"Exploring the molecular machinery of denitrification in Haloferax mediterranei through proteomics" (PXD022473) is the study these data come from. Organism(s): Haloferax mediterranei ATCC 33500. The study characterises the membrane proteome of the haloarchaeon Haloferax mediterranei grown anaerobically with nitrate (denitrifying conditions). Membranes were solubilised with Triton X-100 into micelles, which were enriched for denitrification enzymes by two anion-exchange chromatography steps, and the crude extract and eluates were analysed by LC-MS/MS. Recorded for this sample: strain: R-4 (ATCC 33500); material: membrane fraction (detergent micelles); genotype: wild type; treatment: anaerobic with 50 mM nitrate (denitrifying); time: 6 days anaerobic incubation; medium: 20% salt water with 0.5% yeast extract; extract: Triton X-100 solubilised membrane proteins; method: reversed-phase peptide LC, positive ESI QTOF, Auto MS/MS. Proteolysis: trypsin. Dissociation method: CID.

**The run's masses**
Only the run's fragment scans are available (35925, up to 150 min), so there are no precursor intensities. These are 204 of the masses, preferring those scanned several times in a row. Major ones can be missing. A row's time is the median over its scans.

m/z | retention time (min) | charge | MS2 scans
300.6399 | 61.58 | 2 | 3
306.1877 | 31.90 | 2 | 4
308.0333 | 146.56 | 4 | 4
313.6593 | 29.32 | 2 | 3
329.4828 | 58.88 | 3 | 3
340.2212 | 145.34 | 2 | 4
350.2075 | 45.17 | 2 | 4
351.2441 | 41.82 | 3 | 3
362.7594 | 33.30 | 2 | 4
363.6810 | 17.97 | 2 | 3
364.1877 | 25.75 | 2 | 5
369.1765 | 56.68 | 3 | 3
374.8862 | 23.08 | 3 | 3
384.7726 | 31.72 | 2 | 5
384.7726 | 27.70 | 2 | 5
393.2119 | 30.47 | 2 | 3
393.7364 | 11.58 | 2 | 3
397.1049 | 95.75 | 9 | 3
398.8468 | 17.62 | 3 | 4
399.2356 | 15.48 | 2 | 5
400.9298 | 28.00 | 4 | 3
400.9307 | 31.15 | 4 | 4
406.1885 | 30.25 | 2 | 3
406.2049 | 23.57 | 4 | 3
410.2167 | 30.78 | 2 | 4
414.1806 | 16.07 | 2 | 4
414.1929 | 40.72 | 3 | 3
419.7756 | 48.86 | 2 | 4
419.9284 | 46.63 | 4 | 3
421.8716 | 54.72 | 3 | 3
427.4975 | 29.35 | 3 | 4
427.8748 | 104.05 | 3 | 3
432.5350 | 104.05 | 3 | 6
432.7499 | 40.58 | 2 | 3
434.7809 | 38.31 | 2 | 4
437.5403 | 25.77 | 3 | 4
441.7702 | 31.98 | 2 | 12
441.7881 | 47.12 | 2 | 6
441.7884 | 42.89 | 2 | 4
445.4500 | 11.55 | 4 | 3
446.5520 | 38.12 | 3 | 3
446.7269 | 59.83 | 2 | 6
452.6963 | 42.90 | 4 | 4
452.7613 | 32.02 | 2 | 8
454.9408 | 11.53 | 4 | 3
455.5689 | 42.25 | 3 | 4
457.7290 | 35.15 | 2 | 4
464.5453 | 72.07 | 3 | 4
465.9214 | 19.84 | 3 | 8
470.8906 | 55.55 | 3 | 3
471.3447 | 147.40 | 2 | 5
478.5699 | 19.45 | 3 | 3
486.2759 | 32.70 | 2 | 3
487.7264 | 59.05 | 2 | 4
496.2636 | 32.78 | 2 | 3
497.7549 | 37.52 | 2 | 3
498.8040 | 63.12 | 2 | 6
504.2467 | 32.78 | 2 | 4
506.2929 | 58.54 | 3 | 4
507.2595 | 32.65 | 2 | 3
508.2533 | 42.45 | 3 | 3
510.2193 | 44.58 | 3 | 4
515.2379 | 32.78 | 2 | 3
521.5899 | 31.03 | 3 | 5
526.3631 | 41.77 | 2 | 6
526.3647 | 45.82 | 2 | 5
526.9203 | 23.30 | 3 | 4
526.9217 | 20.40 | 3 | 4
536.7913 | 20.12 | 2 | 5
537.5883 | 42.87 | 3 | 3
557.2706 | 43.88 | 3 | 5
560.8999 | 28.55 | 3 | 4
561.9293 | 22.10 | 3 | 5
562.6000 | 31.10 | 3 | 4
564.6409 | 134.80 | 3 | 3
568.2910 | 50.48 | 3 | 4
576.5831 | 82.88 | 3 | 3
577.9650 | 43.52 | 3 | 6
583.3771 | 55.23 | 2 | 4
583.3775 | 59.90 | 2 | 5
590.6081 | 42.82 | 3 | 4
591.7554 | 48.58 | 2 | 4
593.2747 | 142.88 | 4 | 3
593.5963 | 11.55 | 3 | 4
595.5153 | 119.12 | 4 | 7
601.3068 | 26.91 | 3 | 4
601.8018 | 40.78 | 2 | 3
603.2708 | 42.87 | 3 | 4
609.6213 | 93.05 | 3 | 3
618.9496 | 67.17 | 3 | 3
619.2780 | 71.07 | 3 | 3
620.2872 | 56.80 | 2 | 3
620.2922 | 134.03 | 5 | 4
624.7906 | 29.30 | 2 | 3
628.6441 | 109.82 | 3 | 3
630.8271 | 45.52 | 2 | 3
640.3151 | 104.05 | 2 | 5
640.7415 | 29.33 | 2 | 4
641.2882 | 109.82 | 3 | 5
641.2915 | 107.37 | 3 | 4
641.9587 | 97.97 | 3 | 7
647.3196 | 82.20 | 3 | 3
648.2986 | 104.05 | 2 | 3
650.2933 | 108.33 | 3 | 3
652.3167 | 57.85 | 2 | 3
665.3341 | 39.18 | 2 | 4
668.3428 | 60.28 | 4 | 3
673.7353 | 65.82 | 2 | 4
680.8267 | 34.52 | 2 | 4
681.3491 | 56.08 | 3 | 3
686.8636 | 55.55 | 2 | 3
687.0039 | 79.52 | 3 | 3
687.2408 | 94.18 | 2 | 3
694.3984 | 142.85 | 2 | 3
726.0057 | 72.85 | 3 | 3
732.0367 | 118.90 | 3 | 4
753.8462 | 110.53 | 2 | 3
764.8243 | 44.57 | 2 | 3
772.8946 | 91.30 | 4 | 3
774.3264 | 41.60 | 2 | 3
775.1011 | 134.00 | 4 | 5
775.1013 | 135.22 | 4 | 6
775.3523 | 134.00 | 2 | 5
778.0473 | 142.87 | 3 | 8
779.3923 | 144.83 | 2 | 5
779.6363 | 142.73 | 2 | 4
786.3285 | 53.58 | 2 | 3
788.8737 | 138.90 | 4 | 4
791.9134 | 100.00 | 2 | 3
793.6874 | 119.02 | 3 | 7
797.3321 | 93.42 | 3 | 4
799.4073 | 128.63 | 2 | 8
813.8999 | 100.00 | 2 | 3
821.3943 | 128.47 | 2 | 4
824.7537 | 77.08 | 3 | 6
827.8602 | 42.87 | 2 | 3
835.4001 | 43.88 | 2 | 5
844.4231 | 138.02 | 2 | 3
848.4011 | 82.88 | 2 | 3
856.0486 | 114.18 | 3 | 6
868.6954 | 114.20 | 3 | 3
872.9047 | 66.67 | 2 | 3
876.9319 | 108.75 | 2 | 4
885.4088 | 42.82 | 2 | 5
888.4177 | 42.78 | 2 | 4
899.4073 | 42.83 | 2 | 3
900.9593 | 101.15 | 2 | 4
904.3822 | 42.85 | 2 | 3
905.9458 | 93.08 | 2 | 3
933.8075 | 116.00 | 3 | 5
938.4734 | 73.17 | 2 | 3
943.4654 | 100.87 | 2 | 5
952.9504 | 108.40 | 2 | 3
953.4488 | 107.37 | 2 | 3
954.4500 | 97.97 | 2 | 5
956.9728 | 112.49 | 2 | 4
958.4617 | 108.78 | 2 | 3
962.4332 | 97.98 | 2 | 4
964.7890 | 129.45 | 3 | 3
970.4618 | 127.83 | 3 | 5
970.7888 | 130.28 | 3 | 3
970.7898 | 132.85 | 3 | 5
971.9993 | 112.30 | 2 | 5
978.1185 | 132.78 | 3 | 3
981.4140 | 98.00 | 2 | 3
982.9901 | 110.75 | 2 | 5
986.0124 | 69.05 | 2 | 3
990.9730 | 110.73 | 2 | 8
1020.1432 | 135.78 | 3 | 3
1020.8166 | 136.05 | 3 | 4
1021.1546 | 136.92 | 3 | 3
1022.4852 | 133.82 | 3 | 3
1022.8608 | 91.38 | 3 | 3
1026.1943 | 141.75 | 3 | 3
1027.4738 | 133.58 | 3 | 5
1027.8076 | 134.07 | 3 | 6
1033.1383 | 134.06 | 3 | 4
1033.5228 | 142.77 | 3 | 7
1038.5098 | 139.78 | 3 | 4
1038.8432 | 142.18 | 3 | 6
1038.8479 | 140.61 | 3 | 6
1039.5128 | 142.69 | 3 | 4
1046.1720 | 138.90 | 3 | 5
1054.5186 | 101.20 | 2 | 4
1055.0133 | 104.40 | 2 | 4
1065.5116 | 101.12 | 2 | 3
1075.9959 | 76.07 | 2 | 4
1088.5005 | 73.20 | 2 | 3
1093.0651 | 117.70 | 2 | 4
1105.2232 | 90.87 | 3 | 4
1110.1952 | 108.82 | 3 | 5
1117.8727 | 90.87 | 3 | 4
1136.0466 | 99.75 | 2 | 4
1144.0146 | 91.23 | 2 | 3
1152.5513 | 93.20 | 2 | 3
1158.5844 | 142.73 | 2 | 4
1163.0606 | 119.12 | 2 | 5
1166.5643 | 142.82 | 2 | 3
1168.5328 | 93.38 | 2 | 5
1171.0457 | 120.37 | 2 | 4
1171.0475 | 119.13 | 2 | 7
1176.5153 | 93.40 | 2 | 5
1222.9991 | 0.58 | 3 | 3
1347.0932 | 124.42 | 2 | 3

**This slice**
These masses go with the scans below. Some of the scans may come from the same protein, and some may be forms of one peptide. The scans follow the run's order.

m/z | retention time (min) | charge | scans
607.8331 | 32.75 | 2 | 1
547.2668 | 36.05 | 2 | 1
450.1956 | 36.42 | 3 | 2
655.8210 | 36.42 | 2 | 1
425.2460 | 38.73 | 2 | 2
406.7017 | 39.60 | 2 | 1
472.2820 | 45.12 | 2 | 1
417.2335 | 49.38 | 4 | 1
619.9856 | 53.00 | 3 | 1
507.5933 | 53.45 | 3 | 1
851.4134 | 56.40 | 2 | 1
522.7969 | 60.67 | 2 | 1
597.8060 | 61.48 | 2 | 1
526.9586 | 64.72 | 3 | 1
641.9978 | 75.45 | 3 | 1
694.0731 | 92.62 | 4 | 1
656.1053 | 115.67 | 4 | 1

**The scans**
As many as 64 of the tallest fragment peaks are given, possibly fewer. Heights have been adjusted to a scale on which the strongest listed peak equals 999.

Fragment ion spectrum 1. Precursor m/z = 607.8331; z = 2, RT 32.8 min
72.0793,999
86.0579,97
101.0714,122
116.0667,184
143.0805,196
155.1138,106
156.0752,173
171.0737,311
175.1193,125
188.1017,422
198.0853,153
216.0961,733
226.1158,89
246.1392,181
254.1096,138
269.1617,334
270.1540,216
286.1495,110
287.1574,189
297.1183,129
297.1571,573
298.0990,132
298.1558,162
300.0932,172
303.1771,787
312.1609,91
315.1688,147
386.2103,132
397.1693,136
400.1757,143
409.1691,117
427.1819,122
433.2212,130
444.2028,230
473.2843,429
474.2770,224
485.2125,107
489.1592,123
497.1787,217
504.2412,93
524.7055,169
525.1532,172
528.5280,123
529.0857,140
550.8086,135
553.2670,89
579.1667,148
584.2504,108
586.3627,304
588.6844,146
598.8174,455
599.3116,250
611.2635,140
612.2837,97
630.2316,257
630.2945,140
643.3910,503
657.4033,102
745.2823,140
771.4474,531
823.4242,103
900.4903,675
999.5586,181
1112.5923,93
Suggested sequence: NTVEQGLAVQR
Estimated confidence: almost certain
Peak annotations:
72.0793,999 V immonium
86.0579,97 unassigned
101.0714,122 Q immonium
116.0667,184 unassigned
143.0805,196 unassigned
155.1138,106 unassigned
156.0752,173 unassigned
171.0737,311 unassigned
175.1193,125 y1
188.1017,422 a2
198.0853,153 b2-H2O
216.0961,733 b2
226.1158,89 unassigned
246.1392,181 unassigned
254.1096,138 unassigned
269.1617,334 unassigned
270.1540,216 unassigned
286.1495,110 y2-NH3
287.1574,189 unassigned
297.1183,129 unassigned
297.1571,573 b3-H2O
298.0990,132 unassigned
298.1558,162 unassigned
300.0932,172 unassigned
303.1771,787 y2
312.1609,91 unassigned
315.1688,147 b3
386.2103,132 unassigned
397.1693,136 unassigned
400.1757,143 unassigned
409.1691,117 unassigned
427.1819,122 b4-NH3
433.2212,130 unassigned
444.2028,230 b4
473.2843,429 y4
474.2770,224 unassigned
485.2125,107 unassigned
489.1592,123 unassigned
497.1787,217 unassigned
504.2412,93 unassigned
524.7055,169 unassigned
525.1532,172 unassigned
528.5280,123 unassigned
529.0857,140 unassigned
550.8086,135 y10^2+
553.2670,89 unassigned
579.1667,148 unassigned
584.2504,108 unassigned
586.3627,304 y5
588.6844,146 unassigned
598.8174,455 precursor-H2O^2+
599.3116,250 precursor-NH3^2+
611.2635,140 unassigned
612.2837,97 unassigned
630.2316,257 unassigned
630.2945,140 unassigned
643.3910,503 y6
657.4033,102 unassigned
745.2823,140 unassigned
771.4474,531 y7
823.4242,103 unassigned
900.4903,675 y8
999.5586,181 y9
1112.5923,93 unassigned

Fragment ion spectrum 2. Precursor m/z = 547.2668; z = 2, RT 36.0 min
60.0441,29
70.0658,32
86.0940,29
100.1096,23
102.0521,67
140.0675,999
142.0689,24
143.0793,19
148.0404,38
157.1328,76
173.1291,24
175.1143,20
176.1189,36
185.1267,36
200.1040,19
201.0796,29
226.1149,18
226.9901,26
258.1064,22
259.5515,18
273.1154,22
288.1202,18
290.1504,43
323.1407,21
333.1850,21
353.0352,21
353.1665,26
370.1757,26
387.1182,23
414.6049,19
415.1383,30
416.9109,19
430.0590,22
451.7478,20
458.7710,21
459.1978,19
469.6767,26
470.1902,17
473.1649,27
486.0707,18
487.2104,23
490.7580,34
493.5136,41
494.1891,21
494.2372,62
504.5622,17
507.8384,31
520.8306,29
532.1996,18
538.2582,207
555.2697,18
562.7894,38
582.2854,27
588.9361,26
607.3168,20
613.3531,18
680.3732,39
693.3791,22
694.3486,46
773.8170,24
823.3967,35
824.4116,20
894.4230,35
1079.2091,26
Suggested sequence: QAAESIGFDR
Estimated confidence: almost certain
Peak annotations:
60.0441,29 S immonium
70.0658,32 unassigned
86.0940,29 L/I immonium
100.1096,23 unassigned
102.0521,67 unassigned
140.0675,999 unassigned
142.0689,24 unassigned
143.0793,19 unassigned
148.0404,38 unassigned
157.1328,76 unassigned
173.1291,24 unassigned
175.1143,20 unassigned
176.1189,36 unassigned
185.1267,36 unassigned
200.1040,19 b2
201.0796,29 unassigned
226.1149,18 unassigned
226.9901,26 unassigned
258.1064,22 unassigned
259.5515,18 unassigned
273.1154,22 y2-NH3
288.1202,18 internal AES
290.1504,43 y2
323.1407,21 unassigned
333.1850,21 unassigned
353.0352,21 unassigned
353.1665,26 unassigned
370.1757,26 unassigned
387.1182,23 unassigned
414.6049,19 unassigned
415.1383,30 unassigned
416.9109,19 unassigned
430.0590,22 unassigned
451.7478,20 unassigned
458.7710,21 unassigned
459.1978,19 unassigned
469.6767,26 unassigned
470.1902,17 b5-NH3
473.1649,27 unassigned
486.0707,18 unassigned
487.2104,23 b5
490.7580,34 unassigned
493.5136,41 unassigned
494.1891,21 unassigned
494.2372,62 y4
504.5622,17 unassigned
507.8384,31 unassigned
520.8306,29 unassigned
532.1996,18 unassigned
538.2582,207 precursor-H2O^2+
555.2697,18 unassigned
562.7894,38 unassigned
582.2854,27 b6-H2O
588.9361,26 unassigned
607.3168,20 y5
613.3531,18 unassigned
680.3732,39 unassigned
693.3791,22 unassigned
694.3486,46 y6
773.8170,24 unassigned
823.3967,35 y7
824.4116,20 unassigned
894.4230,35 y8
1079.2091,26 unassigned

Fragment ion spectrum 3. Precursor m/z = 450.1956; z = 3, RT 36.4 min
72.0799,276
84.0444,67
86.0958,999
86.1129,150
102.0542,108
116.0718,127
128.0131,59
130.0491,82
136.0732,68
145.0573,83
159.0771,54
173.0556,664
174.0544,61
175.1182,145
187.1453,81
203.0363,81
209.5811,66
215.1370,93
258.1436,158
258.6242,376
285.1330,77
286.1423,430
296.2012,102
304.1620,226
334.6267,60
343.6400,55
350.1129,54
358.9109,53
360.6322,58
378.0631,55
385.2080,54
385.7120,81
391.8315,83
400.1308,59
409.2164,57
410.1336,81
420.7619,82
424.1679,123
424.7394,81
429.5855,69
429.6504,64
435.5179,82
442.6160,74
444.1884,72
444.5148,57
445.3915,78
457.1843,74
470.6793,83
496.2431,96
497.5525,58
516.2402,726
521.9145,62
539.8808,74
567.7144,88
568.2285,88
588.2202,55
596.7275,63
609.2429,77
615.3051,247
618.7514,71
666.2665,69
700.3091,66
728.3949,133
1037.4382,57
Suggested sequence: LTAEVDGESYAR with a calcium ion in place of two protons (+37.947 Da); the site is not settled
Estimated confidence: about even
Peak annotations:
72.0799,276 V immonium
84.0444,67 E-H2O immonium
86.0958,999 L/I immonium
86.1129,150 unassigned
102.0542,108 E immonium
116.0718,127 unassigned
128.0131,59 unassigned
130.0491,82 unassigned
136.0732,68 Y immonium
145.0573,83 unassigned
159.0771,54 unassigned
173.0556,664 unassigned
174.0544,61 unassigned
175.1182,145 y1
187.1453,81 a2
203.0363,81 unassigned
209.5811,66 unassigned
215.1370,93 b2
258.1436,158 unassigned
258.6242,376 unassigned
285.1330,77 unassigned
286.1423,430 unassigned
296.2012,102 unassigned
304.1620,226 unassigned
334.6267,60 unassigned
343.6400,55 unassigned
350.1129,54 unassigned
358.9109,53 unassigned
360.6322,58 y6^2+
378.0631,55 unassigned
385.2080,54 unassigned
385.7120,81 unassigned
391.8315,83 unassigned
400.1308,59 unassigned
409.2164,57 y3
410.1336,81 unassigned
420.7619,82 unassigned
424.1679,123 unassigned
424.7394,81 unassigned
429.5855,69 unassigned
429.6504,64 unassigned
435.5179,82 unassigned
442.6160,74 unassigned
444.1884,72 precursor-H2O^3+
444.5148,57 precursor-NH3^3+
445.3915,78 unassigned
457.1843,74 unassigned
470.6793,83 unassigned
496.2431,96 y4
497.5525,58 unassigned
516.2402,726 unassigned
521.9145,62 unassigned
539.8808,74 unassigned
567.7144,88 y10^2+
568.2285,88 unassigned
588.2202,55 unassigned
596.7275,63 unassigned
609.2429,77 y11-H2O^2+
615.3051,247 unassigned
618.7514,71 unassigned
666.2665,69 unassigned
700.3091,66 unassigned
728.3949,133 unassigned
1037.4382,57 unassigned

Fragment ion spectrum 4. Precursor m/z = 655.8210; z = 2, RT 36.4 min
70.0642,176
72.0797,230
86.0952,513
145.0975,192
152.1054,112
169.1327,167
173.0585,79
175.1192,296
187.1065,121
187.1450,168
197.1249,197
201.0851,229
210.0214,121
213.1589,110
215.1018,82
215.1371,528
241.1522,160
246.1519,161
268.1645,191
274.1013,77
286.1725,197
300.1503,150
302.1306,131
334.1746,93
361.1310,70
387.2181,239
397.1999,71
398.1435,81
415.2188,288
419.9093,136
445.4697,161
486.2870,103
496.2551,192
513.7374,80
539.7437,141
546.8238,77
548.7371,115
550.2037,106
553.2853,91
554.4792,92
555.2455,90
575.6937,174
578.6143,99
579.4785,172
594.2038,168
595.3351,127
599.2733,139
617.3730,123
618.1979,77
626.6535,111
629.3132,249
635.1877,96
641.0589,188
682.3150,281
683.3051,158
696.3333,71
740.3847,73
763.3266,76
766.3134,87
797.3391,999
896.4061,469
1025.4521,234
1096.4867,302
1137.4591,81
Suggested sequence: LTAEVDGESYAR
Estimated confidence: almost certain
Peak annotations:
70.0642,176 unassigned
72.0797,230 V immonium
86.0952,513 L/I immonium
145.0975,192 unassigned
152.1054,112 unassigned
169.1327,167 unassigned
173.0585,79 unassigned
175.1192,296 y1
187.1065,121 internal VD-CO
187.1450,168 a2
197.1249,197 b2-H2O
201.0851,229 internal AE
210.0214,121 unassigned
213.1589,110 unassigned
215.1018,82 internal VD
215.1371,528 b2
241.1522,160 unassigned
246.1519,161 y2
268.1645,191 b3-H2O
274.1013,77 internal GES
286.1725,197 b3
300.1503,150 unassigned
302.1306,131 unassigned
334.1746,93 unassigned
361.1310,70 unassigned
387.2181,239 unassigned
397.1999,71 unassigned
398.1435,81 unassigned
415.2188,288 b4
419.9093,136 unassigned
445.4697,161 unassigned
486.2870,103 unassigned
496.2551,192 y4
513.7374,80 unassigned
539.7437,141 y10-H2O^2+
546.8238,77 unassigned
548.7371,115 unassigned
550.2037,106 unassigned
553.2853,91 unassigned
554.4792,92 unassigned
555.2455,90 unassigned
575.6937,174 unassigned
578.6143,99 unassigned
579.4785,172 unassigned
594.2038,168 unassigned
595.3351,127 unassigned
599.2733,139 y11^2+
617.3730,123 unassigned
618.1979,77 unassigned
626.6535,111 unassigned
629.3132,249 b6
635.1877,96 unassigned
641.0589,188 unassigned
682.3150,281 y6
683.3051,158 unassigned
696.3333,71 unassigned
740.3847,73 unassigned
763.3266,76 unassigned
766.3134,87 unassigned
797.3391,999 y7
896.4061,469 y8
1025.4521,234 y9
1096.4867,302 y10
1137.4591,81 unassigned

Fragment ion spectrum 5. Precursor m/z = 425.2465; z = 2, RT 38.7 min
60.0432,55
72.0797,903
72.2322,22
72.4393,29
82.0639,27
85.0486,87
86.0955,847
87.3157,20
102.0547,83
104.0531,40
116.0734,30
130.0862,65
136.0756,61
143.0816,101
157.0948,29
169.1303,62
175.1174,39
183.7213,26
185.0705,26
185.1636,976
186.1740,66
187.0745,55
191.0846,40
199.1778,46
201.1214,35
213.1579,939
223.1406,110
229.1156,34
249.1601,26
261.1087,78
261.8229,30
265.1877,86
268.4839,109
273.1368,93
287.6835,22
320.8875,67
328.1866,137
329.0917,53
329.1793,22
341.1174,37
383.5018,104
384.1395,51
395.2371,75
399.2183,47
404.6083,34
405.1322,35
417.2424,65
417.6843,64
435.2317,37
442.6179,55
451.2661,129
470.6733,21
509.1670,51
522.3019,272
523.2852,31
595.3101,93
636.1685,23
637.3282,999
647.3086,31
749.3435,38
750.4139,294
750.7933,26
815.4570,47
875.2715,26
Suggested sequence: VIDAIYR
Estimated confidence: highly likely
Peak annotations:
60.0432,55 unassigned
72.0797,903 V immonium
72.2322,22 unassigned
72.4393,29 unassigned
82.0639,27 unassigned
85.0486,87 unassigned
86.0955,847 L/I immonium
87.3157,20 unassigned
102.0547,83 unassigned
104.0531,40 unassigned
116.0734,30 unassigned
130.0862,65 unassigned
136.0756,61 Y immonium
143.0816,101 unassigned
157.0948,29 unassigned
169.1303,62 unassigned
175.1174,39 y1
183.7213,26 unassigned
185.0705,26 unassigned
185.1636,976 a2
186.1740,66 unassigned
187.0745,55 unassigned
191.0846,40 unassigned
199.1778,46 unassigned
201.1214,35 internal ID-CO
213.1579,939 b2
223.1406,110 unassigned
229.1156,34 internal ID
249.1601,26 unassigned
261.1087,78 unassigned
261.8229,30 unassigned
265.1877,86 unassigned
268.4839,109 unassigned
273.1368,93 unassigned
287.6835,22 unassigned
320.8875,67 unassigned
328.1866,137 b3
329.0917,53 unassigned
329.1793,22 unassigned
341.1174,37 unassigned
383.5018,104 unassigned
384.1395,51 unassigned
395.2371,75 unassigned
399.2183,47 b4
404.6083,34 unassigned
405.1322,35 unassigned
417.2424,65 unassigned
417.6843,64 unassigned
435.2317,37 unassigned
442.6179,55 unassigned
451.2661,129 y3
470.6733,21 unassigned
509.1670,51 unassigned
522.3019,272 y4
523.2852,31 unassigned
595.3101,93 unassigned
636.1685,23 unassigned
637.3282,999 y5
647.3086,31 unassigned
749.3435,38 unassigned
750.4139,294 y6
750.7933,26 unassigned
815.4570,47 unassigned
875.2715,26 unassigned

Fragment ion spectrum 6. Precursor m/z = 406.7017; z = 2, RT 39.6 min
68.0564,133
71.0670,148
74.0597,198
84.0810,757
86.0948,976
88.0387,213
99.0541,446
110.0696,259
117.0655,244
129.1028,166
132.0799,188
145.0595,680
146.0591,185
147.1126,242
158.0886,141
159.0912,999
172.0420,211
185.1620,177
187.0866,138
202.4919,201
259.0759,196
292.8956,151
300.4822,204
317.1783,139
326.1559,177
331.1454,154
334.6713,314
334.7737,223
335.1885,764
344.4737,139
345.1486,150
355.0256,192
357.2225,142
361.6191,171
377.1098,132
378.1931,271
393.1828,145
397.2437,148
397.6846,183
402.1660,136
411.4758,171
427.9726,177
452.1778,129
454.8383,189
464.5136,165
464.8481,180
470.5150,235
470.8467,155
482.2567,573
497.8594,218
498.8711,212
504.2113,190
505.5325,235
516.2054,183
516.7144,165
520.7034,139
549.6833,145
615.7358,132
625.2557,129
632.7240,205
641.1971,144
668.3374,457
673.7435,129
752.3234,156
Suggested sequence: GSWFTSK
Estimated confidence: highly likely
Peak annotations:
68.0564,133 unassigned
71.0670,148 unassigned
74.0597,198 T immonium
84.0810,757 K-NH3 immonium
86.0948,976 unassigned
88.0387,213 unassigned
99.0541,446 unassigned
110.0696,259 unassigned
117.0655,244 a2
129.1028,166 y1-H2O
132.0799,188 unassigned
145.0595,680 b2
146.0591,185 unassigned
147.1126,242 y1
158.0886,141 unassigned
159.0912,999 W immonium
172.0420,211 unassigned
185.1620,177 unassigned
187.0866,138 unassigned
202.4919,201 unassigned
259.0759,196 unassigned
292.8956,151 unassigned
300.4822,204 unassigned
317.1783,139 y3-H2O
326.1559,177 y5-NH3^2+
331.1454,154 b3
334.6713,314 y5^2+
334.7737,223 unassigned
335.1885,764 y3
344.4737,139 unassigned
345.1486,150 unassigned
355.0256,192 unassigned
357.2225,142 unassigned
361.6191,171 unassigned
377.1098,132 unassigned
378.1931,271 y6^2+
393.1828,145 unassigned
397.2437,148 unassigned
397.6846,183 unassigned
402.1660,136 unassigned
411.4758,171 unassigned
427.9726,177 unassigned
452.1778,129 unassigned
454.8383,189 unassigned
464.5136,165 unassigned
464.8481,180 unassigned
470.5150,235 unassigned
470.8467,155 unassigned
482.2567,573 y4
497.8594,218 unassigned
498.8711,212 unassigned
504.2113,190 unassigned
505.5325,235 unassigned
516.2054,183 unassigned
516.7144,165 unassigned
520.7034,139 unassigned
549.6833,145 unassigned
615.7358,132 unassigned
625.2557,129 unassigned
632.7240,205 unassigned
641.1971,144 unassigned
668.3374,457 y5
673.7435,129 unassigned
752.3234,156 unassigned

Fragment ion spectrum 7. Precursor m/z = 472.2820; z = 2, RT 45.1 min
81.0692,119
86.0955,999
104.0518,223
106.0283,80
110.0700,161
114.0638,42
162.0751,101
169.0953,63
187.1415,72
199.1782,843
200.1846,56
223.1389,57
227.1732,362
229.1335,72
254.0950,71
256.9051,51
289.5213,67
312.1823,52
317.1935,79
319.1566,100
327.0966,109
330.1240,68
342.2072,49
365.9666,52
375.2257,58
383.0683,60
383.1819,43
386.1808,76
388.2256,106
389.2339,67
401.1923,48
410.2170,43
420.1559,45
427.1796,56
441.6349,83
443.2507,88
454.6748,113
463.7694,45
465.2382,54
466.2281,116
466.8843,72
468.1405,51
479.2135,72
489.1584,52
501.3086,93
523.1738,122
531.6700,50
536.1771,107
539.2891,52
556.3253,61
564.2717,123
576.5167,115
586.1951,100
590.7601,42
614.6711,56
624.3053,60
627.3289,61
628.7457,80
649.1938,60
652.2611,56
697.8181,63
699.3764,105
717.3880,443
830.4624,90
Suggested sequence: LLDTIAAAR
Estimated confidence: almost certain
Peak annotations:
81.0692,119 unassigned
86.0955,999 L/I immonium
104.0518,223 unassigned
106.0283,80 unassigned
110.0700,161 unassigned
114.0638,42 unassigned
162.0751,101 unassigned
169.0953,63 unassigned
187.1415,72 unassigned
199.1782,843 a2
200.1846,56 unassigned
223.1389,57 unassigned
227.1732,362 b2
229.1335,72 y2-NH3
254.0950,71 unassigned
256.9051,51 unassigned
289.5213,67 unassigned
312.1823,52 unassigned
317.1935,79 y3
319.1566,100 unassigned
327.0966,109 unassigned
330.1240,68 unassigned
342.2072,49 b3
365.9666,52 unassigned
375.2257,58 unassigned
383.0683,60 unassigned
383.1819,43 unassigned
386.1808,76 unassigned
388.2256,106 y4
389.2339,67 unassigned
401.1923,48 unassigned
410.2170,43 unassigned
420.1559,45 unassigned
427.1796,56 unassigned
441.6349,83 unassigned
443.2507,88 b4
454.6748,113 unassigned
463.7694,45 precursor-NH3^2+
465.2382,54 unassigned
466.2281,116 unassigned
466.8843,72 unassigned
468.1405,51 unassigned
479.2135,72 unassigned
489.1584,52 unassigned
501.3086,93 y5
523.1738,122 unassigned
531.6700,50 unassigned
536.1771,107 unassigned
539.2891,52 unassigned
556.3253,61 b5
564.2717,123 unassigned
576.5167,115 unassigned
586.1951,100 unassigned
590.7601,42 unassigned
614.6711,56 unassigned
624.3053,60 unassigned
627.3289,61 unassigned
628.7457,80 unassigned
649.1938,60 unassigned
652.2611,56 unassigned
697.8181,63 unassigned
699.3764,105 y7-H2O
717.3880,443 y7
830.4624,90 y8

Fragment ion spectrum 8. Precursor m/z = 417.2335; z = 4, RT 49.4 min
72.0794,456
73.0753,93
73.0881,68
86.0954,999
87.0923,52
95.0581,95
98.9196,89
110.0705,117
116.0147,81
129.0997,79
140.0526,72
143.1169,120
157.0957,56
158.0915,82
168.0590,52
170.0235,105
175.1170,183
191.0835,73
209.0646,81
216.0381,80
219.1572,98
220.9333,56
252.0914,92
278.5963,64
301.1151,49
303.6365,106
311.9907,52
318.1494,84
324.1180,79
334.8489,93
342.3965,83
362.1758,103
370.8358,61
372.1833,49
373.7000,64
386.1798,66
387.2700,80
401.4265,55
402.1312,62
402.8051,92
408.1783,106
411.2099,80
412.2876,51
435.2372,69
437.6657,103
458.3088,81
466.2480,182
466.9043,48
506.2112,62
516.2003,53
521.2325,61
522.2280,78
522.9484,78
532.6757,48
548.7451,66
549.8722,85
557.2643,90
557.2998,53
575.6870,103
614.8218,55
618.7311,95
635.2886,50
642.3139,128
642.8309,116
Suggested sequence: VGIIGLGNIGHHHADR
Estimated confidence: highly likely
Peak annotations:
72.0794,456 V immonium
73.0753,93 unassigned
73.0881,68 unassigned
86.0954,999 L/I immonium
87.0923,52 unassigned
95.0581,95 unassigned
98.9196,89 unassigned
110.0705,117 H immonium
116.0147,81 unassigned
129.0997,79 a2
140.0526,72 unassigned
143.1169,120 unassigned
157.0957,56 b2
158.0915,82 y1-NH3
168.0590,52 unassigned
170.0235,105 unassigned
175.1170,183 y1
191.0835,73 unassigned
209.0646,81 unassigned
216.0381,80 unassigned
219.1572,98 unassigned
220.9333,56 unassigned
252.0914,92 unassigned
278.5963,64 unassigned
301.1151,49 unassigned
303.6365,106 unassigned
311.9907,52 unassigned
318.1494,84 y5^2+
324.1180,79 unassigned
334.8489,93 unassigned
342.3965,83 unassigned
362.1758,103 unassigned
370.8358,61 unassigned
372.1833,49 unassigned
373.7000,64 unassigned
386.1798,66 unassigned
387.2700,80 unassigned
401.4265,55 unassigned
402.1312,62 unassigned
402.8051,92 unassigned
408.1783,106 unassigned
411.2099,80 unassigned
412.2876,51 unassigned
435.2372,69 unassigned
437.6657,103 unassigned
458.3088,81 unassigned
466.2480,182 y13^3+
466.9043,48 unassigned
506.2112,62 unassigned
516.2003,53 unassigned
521.2325,61 unassigned
522.2280,78 unassigned
522.9484,78 y15^3+
532.6757,48 unassigned
548.7451,66 y10-NH3^2+
549.8722,85 unassigned
557.2643,90 y10^2+
557.2998,53 unassigned
575.6870,103 unassigned
614.8218,55 unassigned
618.7311,95 unassigned
635.2886,50 y5
642.3139,128 y12^2+
642.8309,116 unassigned

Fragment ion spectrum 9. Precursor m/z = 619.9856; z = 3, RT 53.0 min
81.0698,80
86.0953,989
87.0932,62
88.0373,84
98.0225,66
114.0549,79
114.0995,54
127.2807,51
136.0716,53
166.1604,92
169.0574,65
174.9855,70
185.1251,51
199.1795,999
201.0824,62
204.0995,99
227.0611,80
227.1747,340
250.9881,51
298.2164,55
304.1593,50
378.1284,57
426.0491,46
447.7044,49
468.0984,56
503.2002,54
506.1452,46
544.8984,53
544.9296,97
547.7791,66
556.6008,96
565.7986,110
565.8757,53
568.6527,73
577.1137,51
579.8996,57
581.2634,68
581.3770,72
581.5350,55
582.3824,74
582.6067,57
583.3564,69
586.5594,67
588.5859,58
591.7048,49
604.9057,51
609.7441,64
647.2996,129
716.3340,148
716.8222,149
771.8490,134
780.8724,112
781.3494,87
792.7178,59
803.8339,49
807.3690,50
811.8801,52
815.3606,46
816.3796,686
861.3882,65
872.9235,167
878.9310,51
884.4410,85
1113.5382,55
Suggested sequence: IIAEGEDIDVDEVERR
Estimated confidence: more likely than not
Peak annotations:
81.0698,80 unassigned
86.0953,989 L/I immonium
87.0932,62 unassigned
88.0373,84 unassigned
98.0225,66 unassigned
114.0549,79 unassigned
114.0995,54 unassigned
127.2807,51 unassigned
136.0716,53 unassigned
166.1604,92 unassigned
169.0574,65 unassigned
174.9855,70 unassigned
185.1251,51 unassigned
199.1795,999 a2
201.0824,62 unassigned
204.0995,99 unassigned
227.0611,80 unassigned
227.1747,340 b2
250.9881,51 unassigned
298.2164,55 b3
304.1593,50 unassigned
378.1284,57 unassigned
426.0491,46 unassigned
447.7044,49 unassigned
468.0984,56 unassigned
503.2002,54 unassigned
506.1452,46 unassigned
544.8984,53 unassigned
544.9296,97 unassigned
547.7791,66 unassigned
556.6008,96 unassigned
565.7986,110 y9^2+
565.8757,53 unassigned
568.6527,73 unassigned
577.1137,51 unassigned
579.8996,57 unassigned
581.2634,68 unassigned
581.3770,72 unassigned
581.5350,55 unassigned
582.3824,74 unassigned
582.6067,57 unassigned
583.3564,69 unassigned
586.5594,67 unassigned
588.5859,58 unassigned
591.7048,49 unassigned
604.9057,51 unassigned
609.7441,64 unassigned
647.2996,129 unassigned
716.3340,148 y12^2+
716.8222,149 unassigned
771.8490,134 y13-H2O^2+
780.8724,112 y13^2+
781.3494,87 unassigned
792.7178,59 unassigned
803.8339,49 unassigned
807.3690,50 y14-H2O^2+
811.8801,52 unassigned
815.3606,46 unassigned
816.3796,686 y14^2+
861.3882,65 unassigned
872.9235,167 y15^2+
878.9310,51 unassigned
884.4410,85 y7-H2O
1113.5382,55 y9-NH3

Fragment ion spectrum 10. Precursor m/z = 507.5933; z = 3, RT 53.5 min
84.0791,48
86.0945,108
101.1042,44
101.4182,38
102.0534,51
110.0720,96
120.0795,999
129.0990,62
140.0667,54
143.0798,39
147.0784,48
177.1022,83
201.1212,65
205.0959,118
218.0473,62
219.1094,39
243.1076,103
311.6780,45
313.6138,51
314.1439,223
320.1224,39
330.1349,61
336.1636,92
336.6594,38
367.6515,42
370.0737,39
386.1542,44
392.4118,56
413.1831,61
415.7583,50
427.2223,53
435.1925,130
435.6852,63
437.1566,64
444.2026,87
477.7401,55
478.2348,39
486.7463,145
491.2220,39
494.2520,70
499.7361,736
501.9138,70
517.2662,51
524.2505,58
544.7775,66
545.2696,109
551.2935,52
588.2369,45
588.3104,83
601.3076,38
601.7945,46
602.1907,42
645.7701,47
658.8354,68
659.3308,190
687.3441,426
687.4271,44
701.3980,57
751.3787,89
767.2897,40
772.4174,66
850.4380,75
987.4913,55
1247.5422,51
Suggested sequence: FGDITHVEANYVR
Estimated confidence: highly likely
Peak annotations:
84.0791,48 unassigned
86.0945,108 L/I immonium
101.1042,44 unassigned
101.4182,38 unassigned
102.0534,51 E immonium
110.0720,96 H immonium
120.0795,999 F immonium
129.0990,62 unassigned
140.0667,54 unassigned
143.0798,39 unassigned
147.0784,48 unassigned
177.1022,83 a2
201.1212,65 unassigned
205.0959,118 b2
218.0473,62 unassigned
219.1094,39 unassigned
243.1076,103 unassigned
311.6780,45 unassigned
313.6138,51 unassigned
314.1439,223 unassigned
320.1224,39 b3
330.1349,61 unassigned
336.1636,92 b6^2+
336.6594,38 unassigned
367.6515,42 unassigned
370.0737,39 unassigned
386.1542,44 unassigned
392.4118,56 unassigned
413.1831,61 unassigned
415.7583,50 unassigned
427.2223,53 unassigned
435.1925,130 unassigned
435.6852,63 unassigned
437.1566,64 unassigned
444.2026,87 unassigned
477.7401,55 unassigned
478.2348,39 unassigned
486.7463,145 unassigned
491.2220,39 unassigned
494.2520,70 y8^2+
499.7361,736 unassigned
501.9138,70 precursor-NH3^3+
517.2662,51 unassigned
524.2505,58 unassigned
544.7775,66 y9^2+
545.2696,109 unassigned
551.2935,52 y4
588.2369,45 unassigned
588.3104,83 unassigned
601.3076,38 unassigned
601.7945,46 unassigned
602.1907,42 unassigned
645.7701,47 unassigned
658.8354,68 y11^2+
659.3308,190 unassigned
687.3441,426 y12^2+
687.4271,44 unassigned
701.3980,57 unassigned
751.3787,89 y6
767.2897,40 unassigned
772.4174,66 unassigned
850.4380,75 y7
987.4913,55 y8
1247.5422,51 unassigned

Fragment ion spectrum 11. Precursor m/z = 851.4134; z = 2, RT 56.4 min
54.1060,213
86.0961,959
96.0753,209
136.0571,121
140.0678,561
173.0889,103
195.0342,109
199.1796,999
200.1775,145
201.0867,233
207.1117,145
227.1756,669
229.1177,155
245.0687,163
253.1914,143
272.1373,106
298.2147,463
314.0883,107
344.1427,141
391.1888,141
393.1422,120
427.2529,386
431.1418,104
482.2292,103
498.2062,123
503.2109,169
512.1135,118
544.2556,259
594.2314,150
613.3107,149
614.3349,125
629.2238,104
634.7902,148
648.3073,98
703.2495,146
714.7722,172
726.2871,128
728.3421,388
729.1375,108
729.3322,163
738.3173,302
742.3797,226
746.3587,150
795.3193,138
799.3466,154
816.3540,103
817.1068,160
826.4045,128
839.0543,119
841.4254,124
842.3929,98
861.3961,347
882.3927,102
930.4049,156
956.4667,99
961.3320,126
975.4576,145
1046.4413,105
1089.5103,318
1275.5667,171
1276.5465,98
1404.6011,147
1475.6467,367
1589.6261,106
Suggested sequence: IIAEGEDIDVDEVER
Estimated confidence: almost certain
Peak annotations:
54.1060,213 unassigned
86.0961,959 L/I immonium
96.0753,209 unassigned
136.0571,121 unassigned
140.0678,561 unassigned
173.0889,103 unassigned
195.0342,109 unassigned
199.1796,999 a2
200.1775,145 unassigned
201.0867,233 internal AE
207.1117,145 unassigned
227.1756,669 b2
229.1177,155 internal DI
245.0687,163 unassigned
253.1914,143 unassigned
272.1373,106 unassigned
298.2147,463 b3
314.0883,107 unassigned
344.1427,141 internal DID
391.1888,141 unassigned
393.1422,120 unassigned
427.2529,386 b4
431.1418,104 internal EGED
482.2292,103 unassigned
498.2062,123 unassigned
503.2109,169 unassigned
512.1135,118 unassigned
544.2556,259 unassigned
594.2314,150 unassigned
613.3107,149 b6
614.3349,125 unassigned
629.2238,104 unassigned
634.7902,148 unassigned
648.3073,98 unassigned
703.2495,146 unassigned
714.7722,172 unassigned
726.2871,128 unassigned
728.3421,388 b7
729.1375,108 unassigned
729.3322,163 y6-NH3
738.3173,302 y13^2+
742.3797,226 unassigned
746.3587,150 y6
795.3193,138 unassigned
799.3466,154 unassigned
816.3540,103 unassigned
817.1068,160 unassigned
826.4045,128 unassigned
839.0543,119 unassigned
841.4254,124 b8
842.3929,98 precursor-H2O^2+
861.3961,347 y7
882.3927,102 unassigned
930.4049,156 unassigned
956.4667,99 b9
961.3320,126 unassigned
975.4576,145 unassigned
1046.4413,105 unassigned
1089.5103,318 y9
1275.5667,171 y11
1276.5465,98 unassigned
1404.6011,147 y12
1475.6467,367 y13
1589.6261,106 unassigned

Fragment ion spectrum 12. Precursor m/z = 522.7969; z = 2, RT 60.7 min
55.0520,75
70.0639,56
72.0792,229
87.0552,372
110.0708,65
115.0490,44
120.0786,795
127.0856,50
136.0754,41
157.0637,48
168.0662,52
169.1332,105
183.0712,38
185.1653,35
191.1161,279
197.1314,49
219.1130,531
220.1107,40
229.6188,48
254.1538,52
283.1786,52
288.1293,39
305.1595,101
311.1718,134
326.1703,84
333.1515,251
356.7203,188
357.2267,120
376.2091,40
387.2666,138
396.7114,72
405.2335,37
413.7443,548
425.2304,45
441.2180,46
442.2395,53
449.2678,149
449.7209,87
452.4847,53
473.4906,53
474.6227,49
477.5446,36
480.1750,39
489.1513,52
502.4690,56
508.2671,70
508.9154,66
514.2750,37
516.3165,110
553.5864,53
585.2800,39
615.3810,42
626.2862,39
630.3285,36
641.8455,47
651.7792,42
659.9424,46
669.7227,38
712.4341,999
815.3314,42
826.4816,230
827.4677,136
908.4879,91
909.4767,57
Suggested sequence: FANPVEVIR
Estimated confidence: almost certain
Peak annotations:
55.0520,75 unassigned
70.0639,56 P immonium
72.0792,229 V immonium
87.0552,372 N immonium
110.0708,65 unassigned
115.0490,44 unassigned
120.0786,795 F immonium
127.0856,50 unassigned
136.0754,41 unassigned
157.0637,48 unassigned
168.0662,52 unassigned
169.1332,105 unassigned
183.0712,38 unassigned
185.1653,35 unassigned
191.1161,279 a2
197.1314,49 unassigned
219.1130,531 b2
220.1107,40 unassigned
229.6188,48 unassigned
254.1538,52 unassigned
283.1786,52 unassigned
288.1293,39 unassigned
305.1595,101 a3
311.1718,134 internal NPV
326.1703,84 internal PVE
333.1515,251 b3
356.7203,188 y6^2+
357.2267,120 unassigned
376.2091,40 unassigned
387.2666,138 y3
396.7114,72 unassigned
405.2335,37 y7-NH3^2+
413.7443,548 y7^2+
425.2304,45 unassigned
441.2180,46 unassigned
442.2395,53 unassigned
449.2678,149 y8^2+
449.7209,87 unassigned
452.4847,53 unassigned
473.4906,53 unassigned
474.6227,49 unassigned
477.5446,36 unassigned
480.1750,39 unassigned
489.1513,52 unassigned
502.4690,56 unassigned
508.2671,70 unassigned
508.9154,66 unassigned
514.2750,37 precursor-NH3^2+
516.3165,110 y4
553.5864,53 unassigned
585.2800,39 unassigned
615.3810,42 y5
626.2862,39 unassigned
630.3285,36 unassigned
641.8455,47 unassigned
651.7792,42 unassigned
659.9424,46 unassigned
669.7227,38 unassigned
712.4341,999 y6
815.3314,42 unassigned
826.4816,230 y7
827.4677,136 unassigned
908.4879,91 unassigned
909.4767,57 unassigned

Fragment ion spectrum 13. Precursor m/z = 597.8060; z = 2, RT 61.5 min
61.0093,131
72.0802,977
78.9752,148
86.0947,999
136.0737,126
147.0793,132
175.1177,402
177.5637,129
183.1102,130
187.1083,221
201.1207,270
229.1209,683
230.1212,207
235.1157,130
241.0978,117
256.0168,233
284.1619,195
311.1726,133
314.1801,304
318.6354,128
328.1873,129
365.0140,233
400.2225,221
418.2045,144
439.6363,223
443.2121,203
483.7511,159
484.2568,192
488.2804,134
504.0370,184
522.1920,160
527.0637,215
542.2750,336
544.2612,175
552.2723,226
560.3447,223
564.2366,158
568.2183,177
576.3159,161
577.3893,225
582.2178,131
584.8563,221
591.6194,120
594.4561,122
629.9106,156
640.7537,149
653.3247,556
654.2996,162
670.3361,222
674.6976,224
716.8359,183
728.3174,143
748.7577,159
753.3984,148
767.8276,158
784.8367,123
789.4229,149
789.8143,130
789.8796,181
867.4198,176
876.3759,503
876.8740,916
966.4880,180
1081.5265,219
Suggested sequence: LDVDVTTFER
Estimated confidence: almost certain
Peak annotations:
61.0093,131 unassigned
72.0802,977 V immonium
78.9752,148 unassigned
86.0947,999 L/I immonium
136.0737,126 unassigned
147.0793,132 unassigned
175.1177,402 y1
177.5637,129 unassigned
183.1102,130 unassigned
187.1083,221 unassigned
201.1207,270 a2
229.1209,683 b2
230.1212,207 unassigned
235.1157,130 unassigned
241.0978,117 unassigned
256.0168,233 unassigned
284.1619,195 unassigned
311.1726,133 unassigned
314.1801,304 unassigned
318.6354,128 unassigned
328.1873,129 b3
365.0140,233 unassigned
400.2225,221 unassigned
418.2045,144 unassigned
439.6363,223 unassigned
443.2121,203 b4
483.7511,159 y8^2+
484.2568,192 y8^2+ isotope
488.2804,134 unassigned
504.0370,184 unassigned
522.1920,160 unassigned
527.0637,215 unassigned
542.2750,336 b5
544.2612,175 unassigned
552.2723,226 y4
560.3447,223 unassigned
564.2366,158 unassigned
568.2183,177 unassigned
576.3159,161 unassigned
577.3893,225 unassigned
582.2178,131 unassigned
584.8563,221 unassigned
591.6194,120 unassigned
594.4561,122 unassigned
629.9106,156 unassigned
640.7537,149 unassigned
653.3247,556 y5
654.2996,162 unassigned
670.3361,222 unassigned
674.6976,224 unassigned
716.8359,183 unassigned
728.3174,143 unassigned
748.7577,159 unassigned
753.3984,148 unassigned
767.8276,158 unassigned
784.8367,123 unassigned
789.4229,149 unassigned
789.8143,130 unassigned
789.8796,181 unassigned
867.4198,176 y7
876.3759,503 unassigned
876.8740,916 unassigned
966.4880,180 y8
1081.5265,219 y9

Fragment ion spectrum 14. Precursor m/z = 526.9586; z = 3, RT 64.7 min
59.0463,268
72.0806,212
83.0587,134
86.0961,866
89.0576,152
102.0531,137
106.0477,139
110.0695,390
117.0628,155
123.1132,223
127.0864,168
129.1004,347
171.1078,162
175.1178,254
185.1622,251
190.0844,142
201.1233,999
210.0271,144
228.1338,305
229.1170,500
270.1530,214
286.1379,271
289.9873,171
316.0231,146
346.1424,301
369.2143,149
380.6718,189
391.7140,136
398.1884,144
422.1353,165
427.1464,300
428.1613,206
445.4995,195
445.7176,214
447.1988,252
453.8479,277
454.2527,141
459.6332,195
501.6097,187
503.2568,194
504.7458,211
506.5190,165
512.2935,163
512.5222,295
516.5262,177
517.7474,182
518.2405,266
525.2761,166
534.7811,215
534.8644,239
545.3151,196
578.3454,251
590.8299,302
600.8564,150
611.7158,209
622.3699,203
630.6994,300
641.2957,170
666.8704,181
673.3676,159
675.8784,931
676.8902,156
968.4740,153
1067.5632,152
Suggested sequence: DIGLIVGHTGIAAGER
Estimated confidence: almost certain
Peak annotations:
59.0463,268 unassigned
72.0806,212 V immonium
83.0587,134 unassigned
86.0961,866 L/I immonium
89.0576,152 unassigned
102.0531,137 unassigned
106.0477,139 unassigned
110.0695,390 H immonium
117.0628,155 unassigned
123.1132,223 unassigned
127.0864,168 unassigned
129.1004,347 unassigned
171.1078,162 unassigned
175.1178,254 y1
185.1622,251 unassigned
190.0844,142 unassigned
201.1233,999 a2
210.0271,144 unassigned
228.1338,305 unassigned
229.1170,500 b2
270.1530,214 unassigned
286.1379,271 b3
289.9873,171 unassigned
316.0231,146 unassigned
346.1424,301 unassigned
369.2143,149 unassigned
380.6718,189 unassigned
391.7140,136 unassigned
398.1884,144 unassigned
422.1353,165 unassigned
427.1464,300 unassigned
428.1613,206 unassigned
445.4995,195 unassigned
445.7176,214 unassigned
447.1988,252 unassigned
453.8479,277 unassigned
454.2527,141 unassigned
459.6332,195 unassigned
501.6097,187 unassigned
503.2568,194 y5
504.7458,211 unassigned
506.5190,165 unassigned
512.2935,163 unassigned
512.5222,295 unassigned
516.5262,177 unassigned
517.7474,182 unassigned
518.2405,266 unassigned
525.2761,166 y11-H2O^2+
534.7811,215 unassigned
534.8644,239 unassigned
545.3151,196 unassigned
578.3454,251 unassigned
590.8299,302 y12^2+
600.8564,150 unassigned
611.7158,209 unassigned
622.3699,203 unassigned
630.6994,300 unassigned
641.2957,170 unassigned
666.8704,181 y14-H2O^2+
673.3676,159 y7
675.8784,931 y14^2+
676.8902,156 unassigned
968.4740,153 y10
1067.5632,152 y11

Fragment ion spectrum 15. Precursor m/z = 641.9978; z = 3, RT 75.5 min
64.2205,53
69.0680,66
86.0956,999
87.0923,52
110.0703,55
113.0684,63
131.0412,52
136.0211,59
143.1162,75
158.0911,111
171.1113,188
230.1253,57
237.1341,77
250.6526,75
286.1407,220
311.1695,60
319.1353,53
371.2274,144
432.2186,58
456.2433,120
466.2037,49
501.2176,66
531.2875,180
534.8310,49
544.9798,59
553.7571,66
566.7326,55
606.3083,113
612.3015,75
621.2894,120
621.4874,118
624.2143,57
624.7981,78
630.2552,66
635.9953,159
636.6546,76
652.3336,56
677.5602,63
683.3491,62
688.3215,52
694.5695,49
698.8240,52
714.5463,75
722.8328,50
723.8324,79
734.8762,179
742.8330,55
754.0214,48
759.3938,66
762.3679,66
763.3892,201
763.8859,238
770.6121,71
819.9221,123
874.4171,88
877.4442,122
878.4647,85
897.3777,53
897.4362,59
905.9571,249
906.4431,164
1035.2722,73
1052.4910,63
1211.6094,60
Suggested sequence: IGDLGGTVHSIDEVVAGER
Estimated confidence: almost certain
Peak annotations:
64.2205,53 unassigned
69.0680,66 unassigned
86.0956,999 L/I immonium
87.0923,52 unassigned
110.0703,55 H immonium
113.0684,63 unassigned
131.0412,52 unassigned
136.0211,59 unassigned
143.1162,75 a2
158.0911,111 y1-NH3
171.1113,188 b2
230.1253,57 unassigned
237.1341,77 internal VH
250.6526,75 unassigned
286.1407,220 b3
311.1695,60 unassigned
319.1353,53 unassigned
371.2274,144 unassigned
432.2186,58 y4
456.2433,120 b5
466.2037,49 unassigned
501.2176,66 unassigned
531.2875,180 y5
534.8310,49 unassigned
544.9798,59 unassigned
553.7571,66 unassigned
566.7326,55 unassigned
606.3083,113 y11^2+
612.3015,75 unassigned
621.2894,120 unassigned
621.4874,118 unassigned
624.2143,57 unassigned
624.7981,78 unassigned
630.2552,66 unassigned
635.9953,159 precursor-H2O^3+
636.6546,76 unassigned
652.3336,56 unassigned
677.5602,63 unassigned
683.3491,62 unassigned
688.3215,52 unassigned
694.5695,49 unassigned
698.8240,52 unassigned
714.5463,75 unassigned
722.8328,50 unassigned
723.8324,79 unassigned
734.8762,179 y14^2+
742.8330,55 unassigned
754.0214,48 unassigned
759.3938,66 y7
762.3679,66 unassigned
763.3892,201 y15^2+
763.8859,238 y15^2+ isotope
770.6121,71 unassigned
819.9221,123 y16^2+
874.4171,88 y8
877.4442,122 y17^2+
878.4647,85 unassigned
897.3777,53 unassigned
897.4362,59 y18-NH3^2+
905.9571,249 y18^2+
906.4431,164 unassigned
1035.2722,73 unassigned
1052.4910,63 unassigned
1211.6094,60 y11

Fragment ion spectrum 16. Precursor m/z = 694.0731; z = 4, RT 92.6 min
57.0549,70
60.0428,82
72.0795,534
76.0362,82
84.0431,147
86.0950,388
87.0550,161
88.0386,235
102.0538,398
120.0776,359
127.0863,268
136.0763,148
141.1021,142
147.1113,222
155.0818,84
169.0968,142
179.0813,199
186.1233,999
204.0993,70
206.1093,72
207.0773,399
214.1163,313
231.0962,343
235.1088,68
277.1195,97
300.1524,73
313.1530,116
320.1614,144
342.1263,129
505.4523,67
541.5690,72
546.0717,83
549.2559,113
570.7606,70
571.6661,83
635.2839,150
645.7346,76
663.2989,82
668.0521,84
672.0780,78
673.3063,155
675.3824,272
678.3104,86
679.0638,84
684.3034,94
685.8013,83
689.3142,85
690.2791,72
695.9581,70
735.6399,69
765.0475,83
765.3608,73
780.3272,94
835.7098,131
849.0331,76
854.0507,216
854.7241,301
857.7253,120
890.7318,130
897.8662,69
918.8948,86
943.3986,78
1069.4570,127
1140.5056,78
Suggested sequence: no peptide assigned

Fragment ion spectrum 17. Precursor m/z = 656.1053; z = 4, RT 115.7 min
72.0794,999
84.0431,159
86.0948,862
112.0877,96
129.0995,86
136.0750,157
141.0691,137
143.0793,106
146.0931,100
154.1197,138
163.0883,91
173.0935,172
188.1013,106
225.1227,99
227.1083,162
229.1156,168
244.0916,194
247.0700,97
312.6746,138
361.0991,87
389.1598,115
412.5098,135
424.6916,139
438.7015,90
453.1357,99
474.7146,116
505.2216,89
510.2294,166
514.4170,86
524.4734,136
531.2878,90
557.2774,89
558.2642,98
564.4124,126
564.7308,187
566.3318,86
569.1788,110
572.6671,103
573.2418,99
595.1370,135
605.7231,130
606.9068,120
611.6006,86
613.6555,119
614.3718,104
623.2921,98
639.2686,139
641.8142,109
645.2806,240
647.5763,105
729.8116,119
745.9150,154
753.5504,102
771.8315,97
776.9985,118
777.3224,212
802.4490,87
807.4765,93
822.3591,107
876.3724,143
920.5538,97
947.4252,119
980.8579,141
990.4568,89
Suggested sequence: FHEEYAVAALDAGLDVLLEKPLAH
Estimated confidence: less likely
Peak annotations:
72.0794,999 V immonium
84.0431,159 E-H2O immonium
86.0948,862 L/I immonium
112.0877,96 unassigned
129.0995,86 unassigned
136.0750,157 Y immonium
141.0691,137 unassigned
143.0793,106 unassigned
146.0931,100 unassigned
154.1197,138 unassigned
163.0883,91 unassigned
173.0935,172 unassigned
188.1013,106 unassigned
225.1227,99 unassigned
227.1083,162 unassigned
229.1156,168 unassigned
244.0916,194 internal DAG
247.0700,97 unassigned
312.6746,138 unassigned
361.0991,87 unassigned
389.1598,115 b6^2+
412.5098,135 unassigned
424.6916,139 unassigned
438.7015,90 b7^2+
453.1357,99 unassigned
474.7146,116 unassigned
505.2216,89 unassigned
510.2294,166 unassigned
514.4170,86 unassigned
524.4734,136 unassigned
531.2878,90 unassigned
557.2774,89 b10-H2O^2+
558.2642,98 unassigned
564.4124,126 unassigned
564.7308,187 unassigned
566.3318,86 unassigned
569.1788,110 unassigned
572.6671,103 unassigned
573.2418,99 unassigned
595.1370,135 unassigned
605.7231,130 unassigned
606.9068,120 unassigned
611.6006,86 unassigned
613.6555,119 unassigned
614.3718,104 unassigned
623.2921,98 unassigned
639.2686,139 unassigned
641.8142,109 unassigned
645.2806,240 unassigned
647.5763,105 unassigned
729.8116,119 unassigned
745.9150,154 y14^2+
753.5504,102 unassigned
771.8315,97 unassigned
776.9985,118 unassigned
777.3224,212 b6
802.4490,87 y15^2+
807.4765,93 y7
822.3591,107 unassigned
876.3724,143 b7
920.5538,97 y8
947.4252,119 b8
980.8579,141 unassigned
990.4568,89 unassigned

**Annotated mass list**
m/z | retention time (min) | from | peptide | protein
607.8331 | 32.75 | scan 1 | NTVEQGLAVQR | Oxidoreductase (I3R821)
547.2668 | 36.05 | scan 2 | QAAESIGFDR | kaiC1
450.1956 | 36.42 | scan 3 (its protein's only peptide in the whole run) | LTAEVDGESYAR, carrying a calcium ion in place of two protons (+37.947 Da) at an undetermined site (only a guess) | hmp, if the peptide is right (rests on one peptide)
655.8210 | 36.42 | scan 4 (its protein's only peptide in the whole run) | LTAEVDGESYAR | hmp (rests on one peptide)
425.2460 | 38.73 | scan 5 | VIDAIYR | Oxidoreductase (I3R821)
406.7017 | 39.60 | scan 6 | GSWFTSK | Oxidoreductase (I3R821)
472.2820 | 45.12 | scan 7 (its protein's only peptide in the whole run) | LLDTIAAAR | RNA-free ribonuclease P (I3R3M8) (rests on one peptide)
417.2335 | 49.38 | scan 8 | VGIIGLGNIGHHHADR | Oxidoreductase (I3R821)
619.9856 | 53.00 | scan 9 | IIAEGEDIDVDEVERR (uncertain) | DUF211 domain-containing protein (I3R8G5), if the peptide is right
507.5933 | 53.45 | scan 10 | FGDITHVEANYVR | Oxidoreductase (I3R821)
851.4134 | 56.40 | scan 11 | IIAEGEDIDVDEVER | DUF211 domain-containing protein (I3R8G5)
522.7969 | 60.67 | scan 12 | FANPVEVIR | Oxidoreductase (I3R821)
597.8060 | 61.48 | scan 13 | LDVDVTTFER | gcd14
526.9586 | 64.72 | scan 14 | DIGLIVGHTGIAAGER | gcd14
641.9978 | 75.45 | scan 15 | IGDLGGTVHSIDEVVAGER | DUF211 domain-containing protein (I3R8G5)
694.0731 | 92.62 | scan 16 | unknown | -
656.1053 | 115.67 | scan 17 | FHEEYAVAALDAGLDVLLEKPLAH (only a guess) | Oxidoreductase (I3R821), if the peptide is right

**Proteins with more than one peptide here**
- Scans 1, 5, 6, 8, 10 and 12: 6 peptides of Oxidoreductase (HFX_2703, I3R821). These scans cover residues 9-24, 126-134, 142-154, 162-168 and 326-343 of its 362 residues. Scan 17 may belong here too.
- Scans 11 and 15: 2 peptides of DUF211 domain-containing protein (HFX_2855, I3R8G5). These scans cover residues 51-65 and 67-85 of its 99 residues. Scan 9 may belong here too.
- Scans 13 and 14: 2 peptides of SAM-dependent methlyltransferase (gcd14, I3R4K7). These scans cover residues 71-86 and 104-113 of its 241 residues.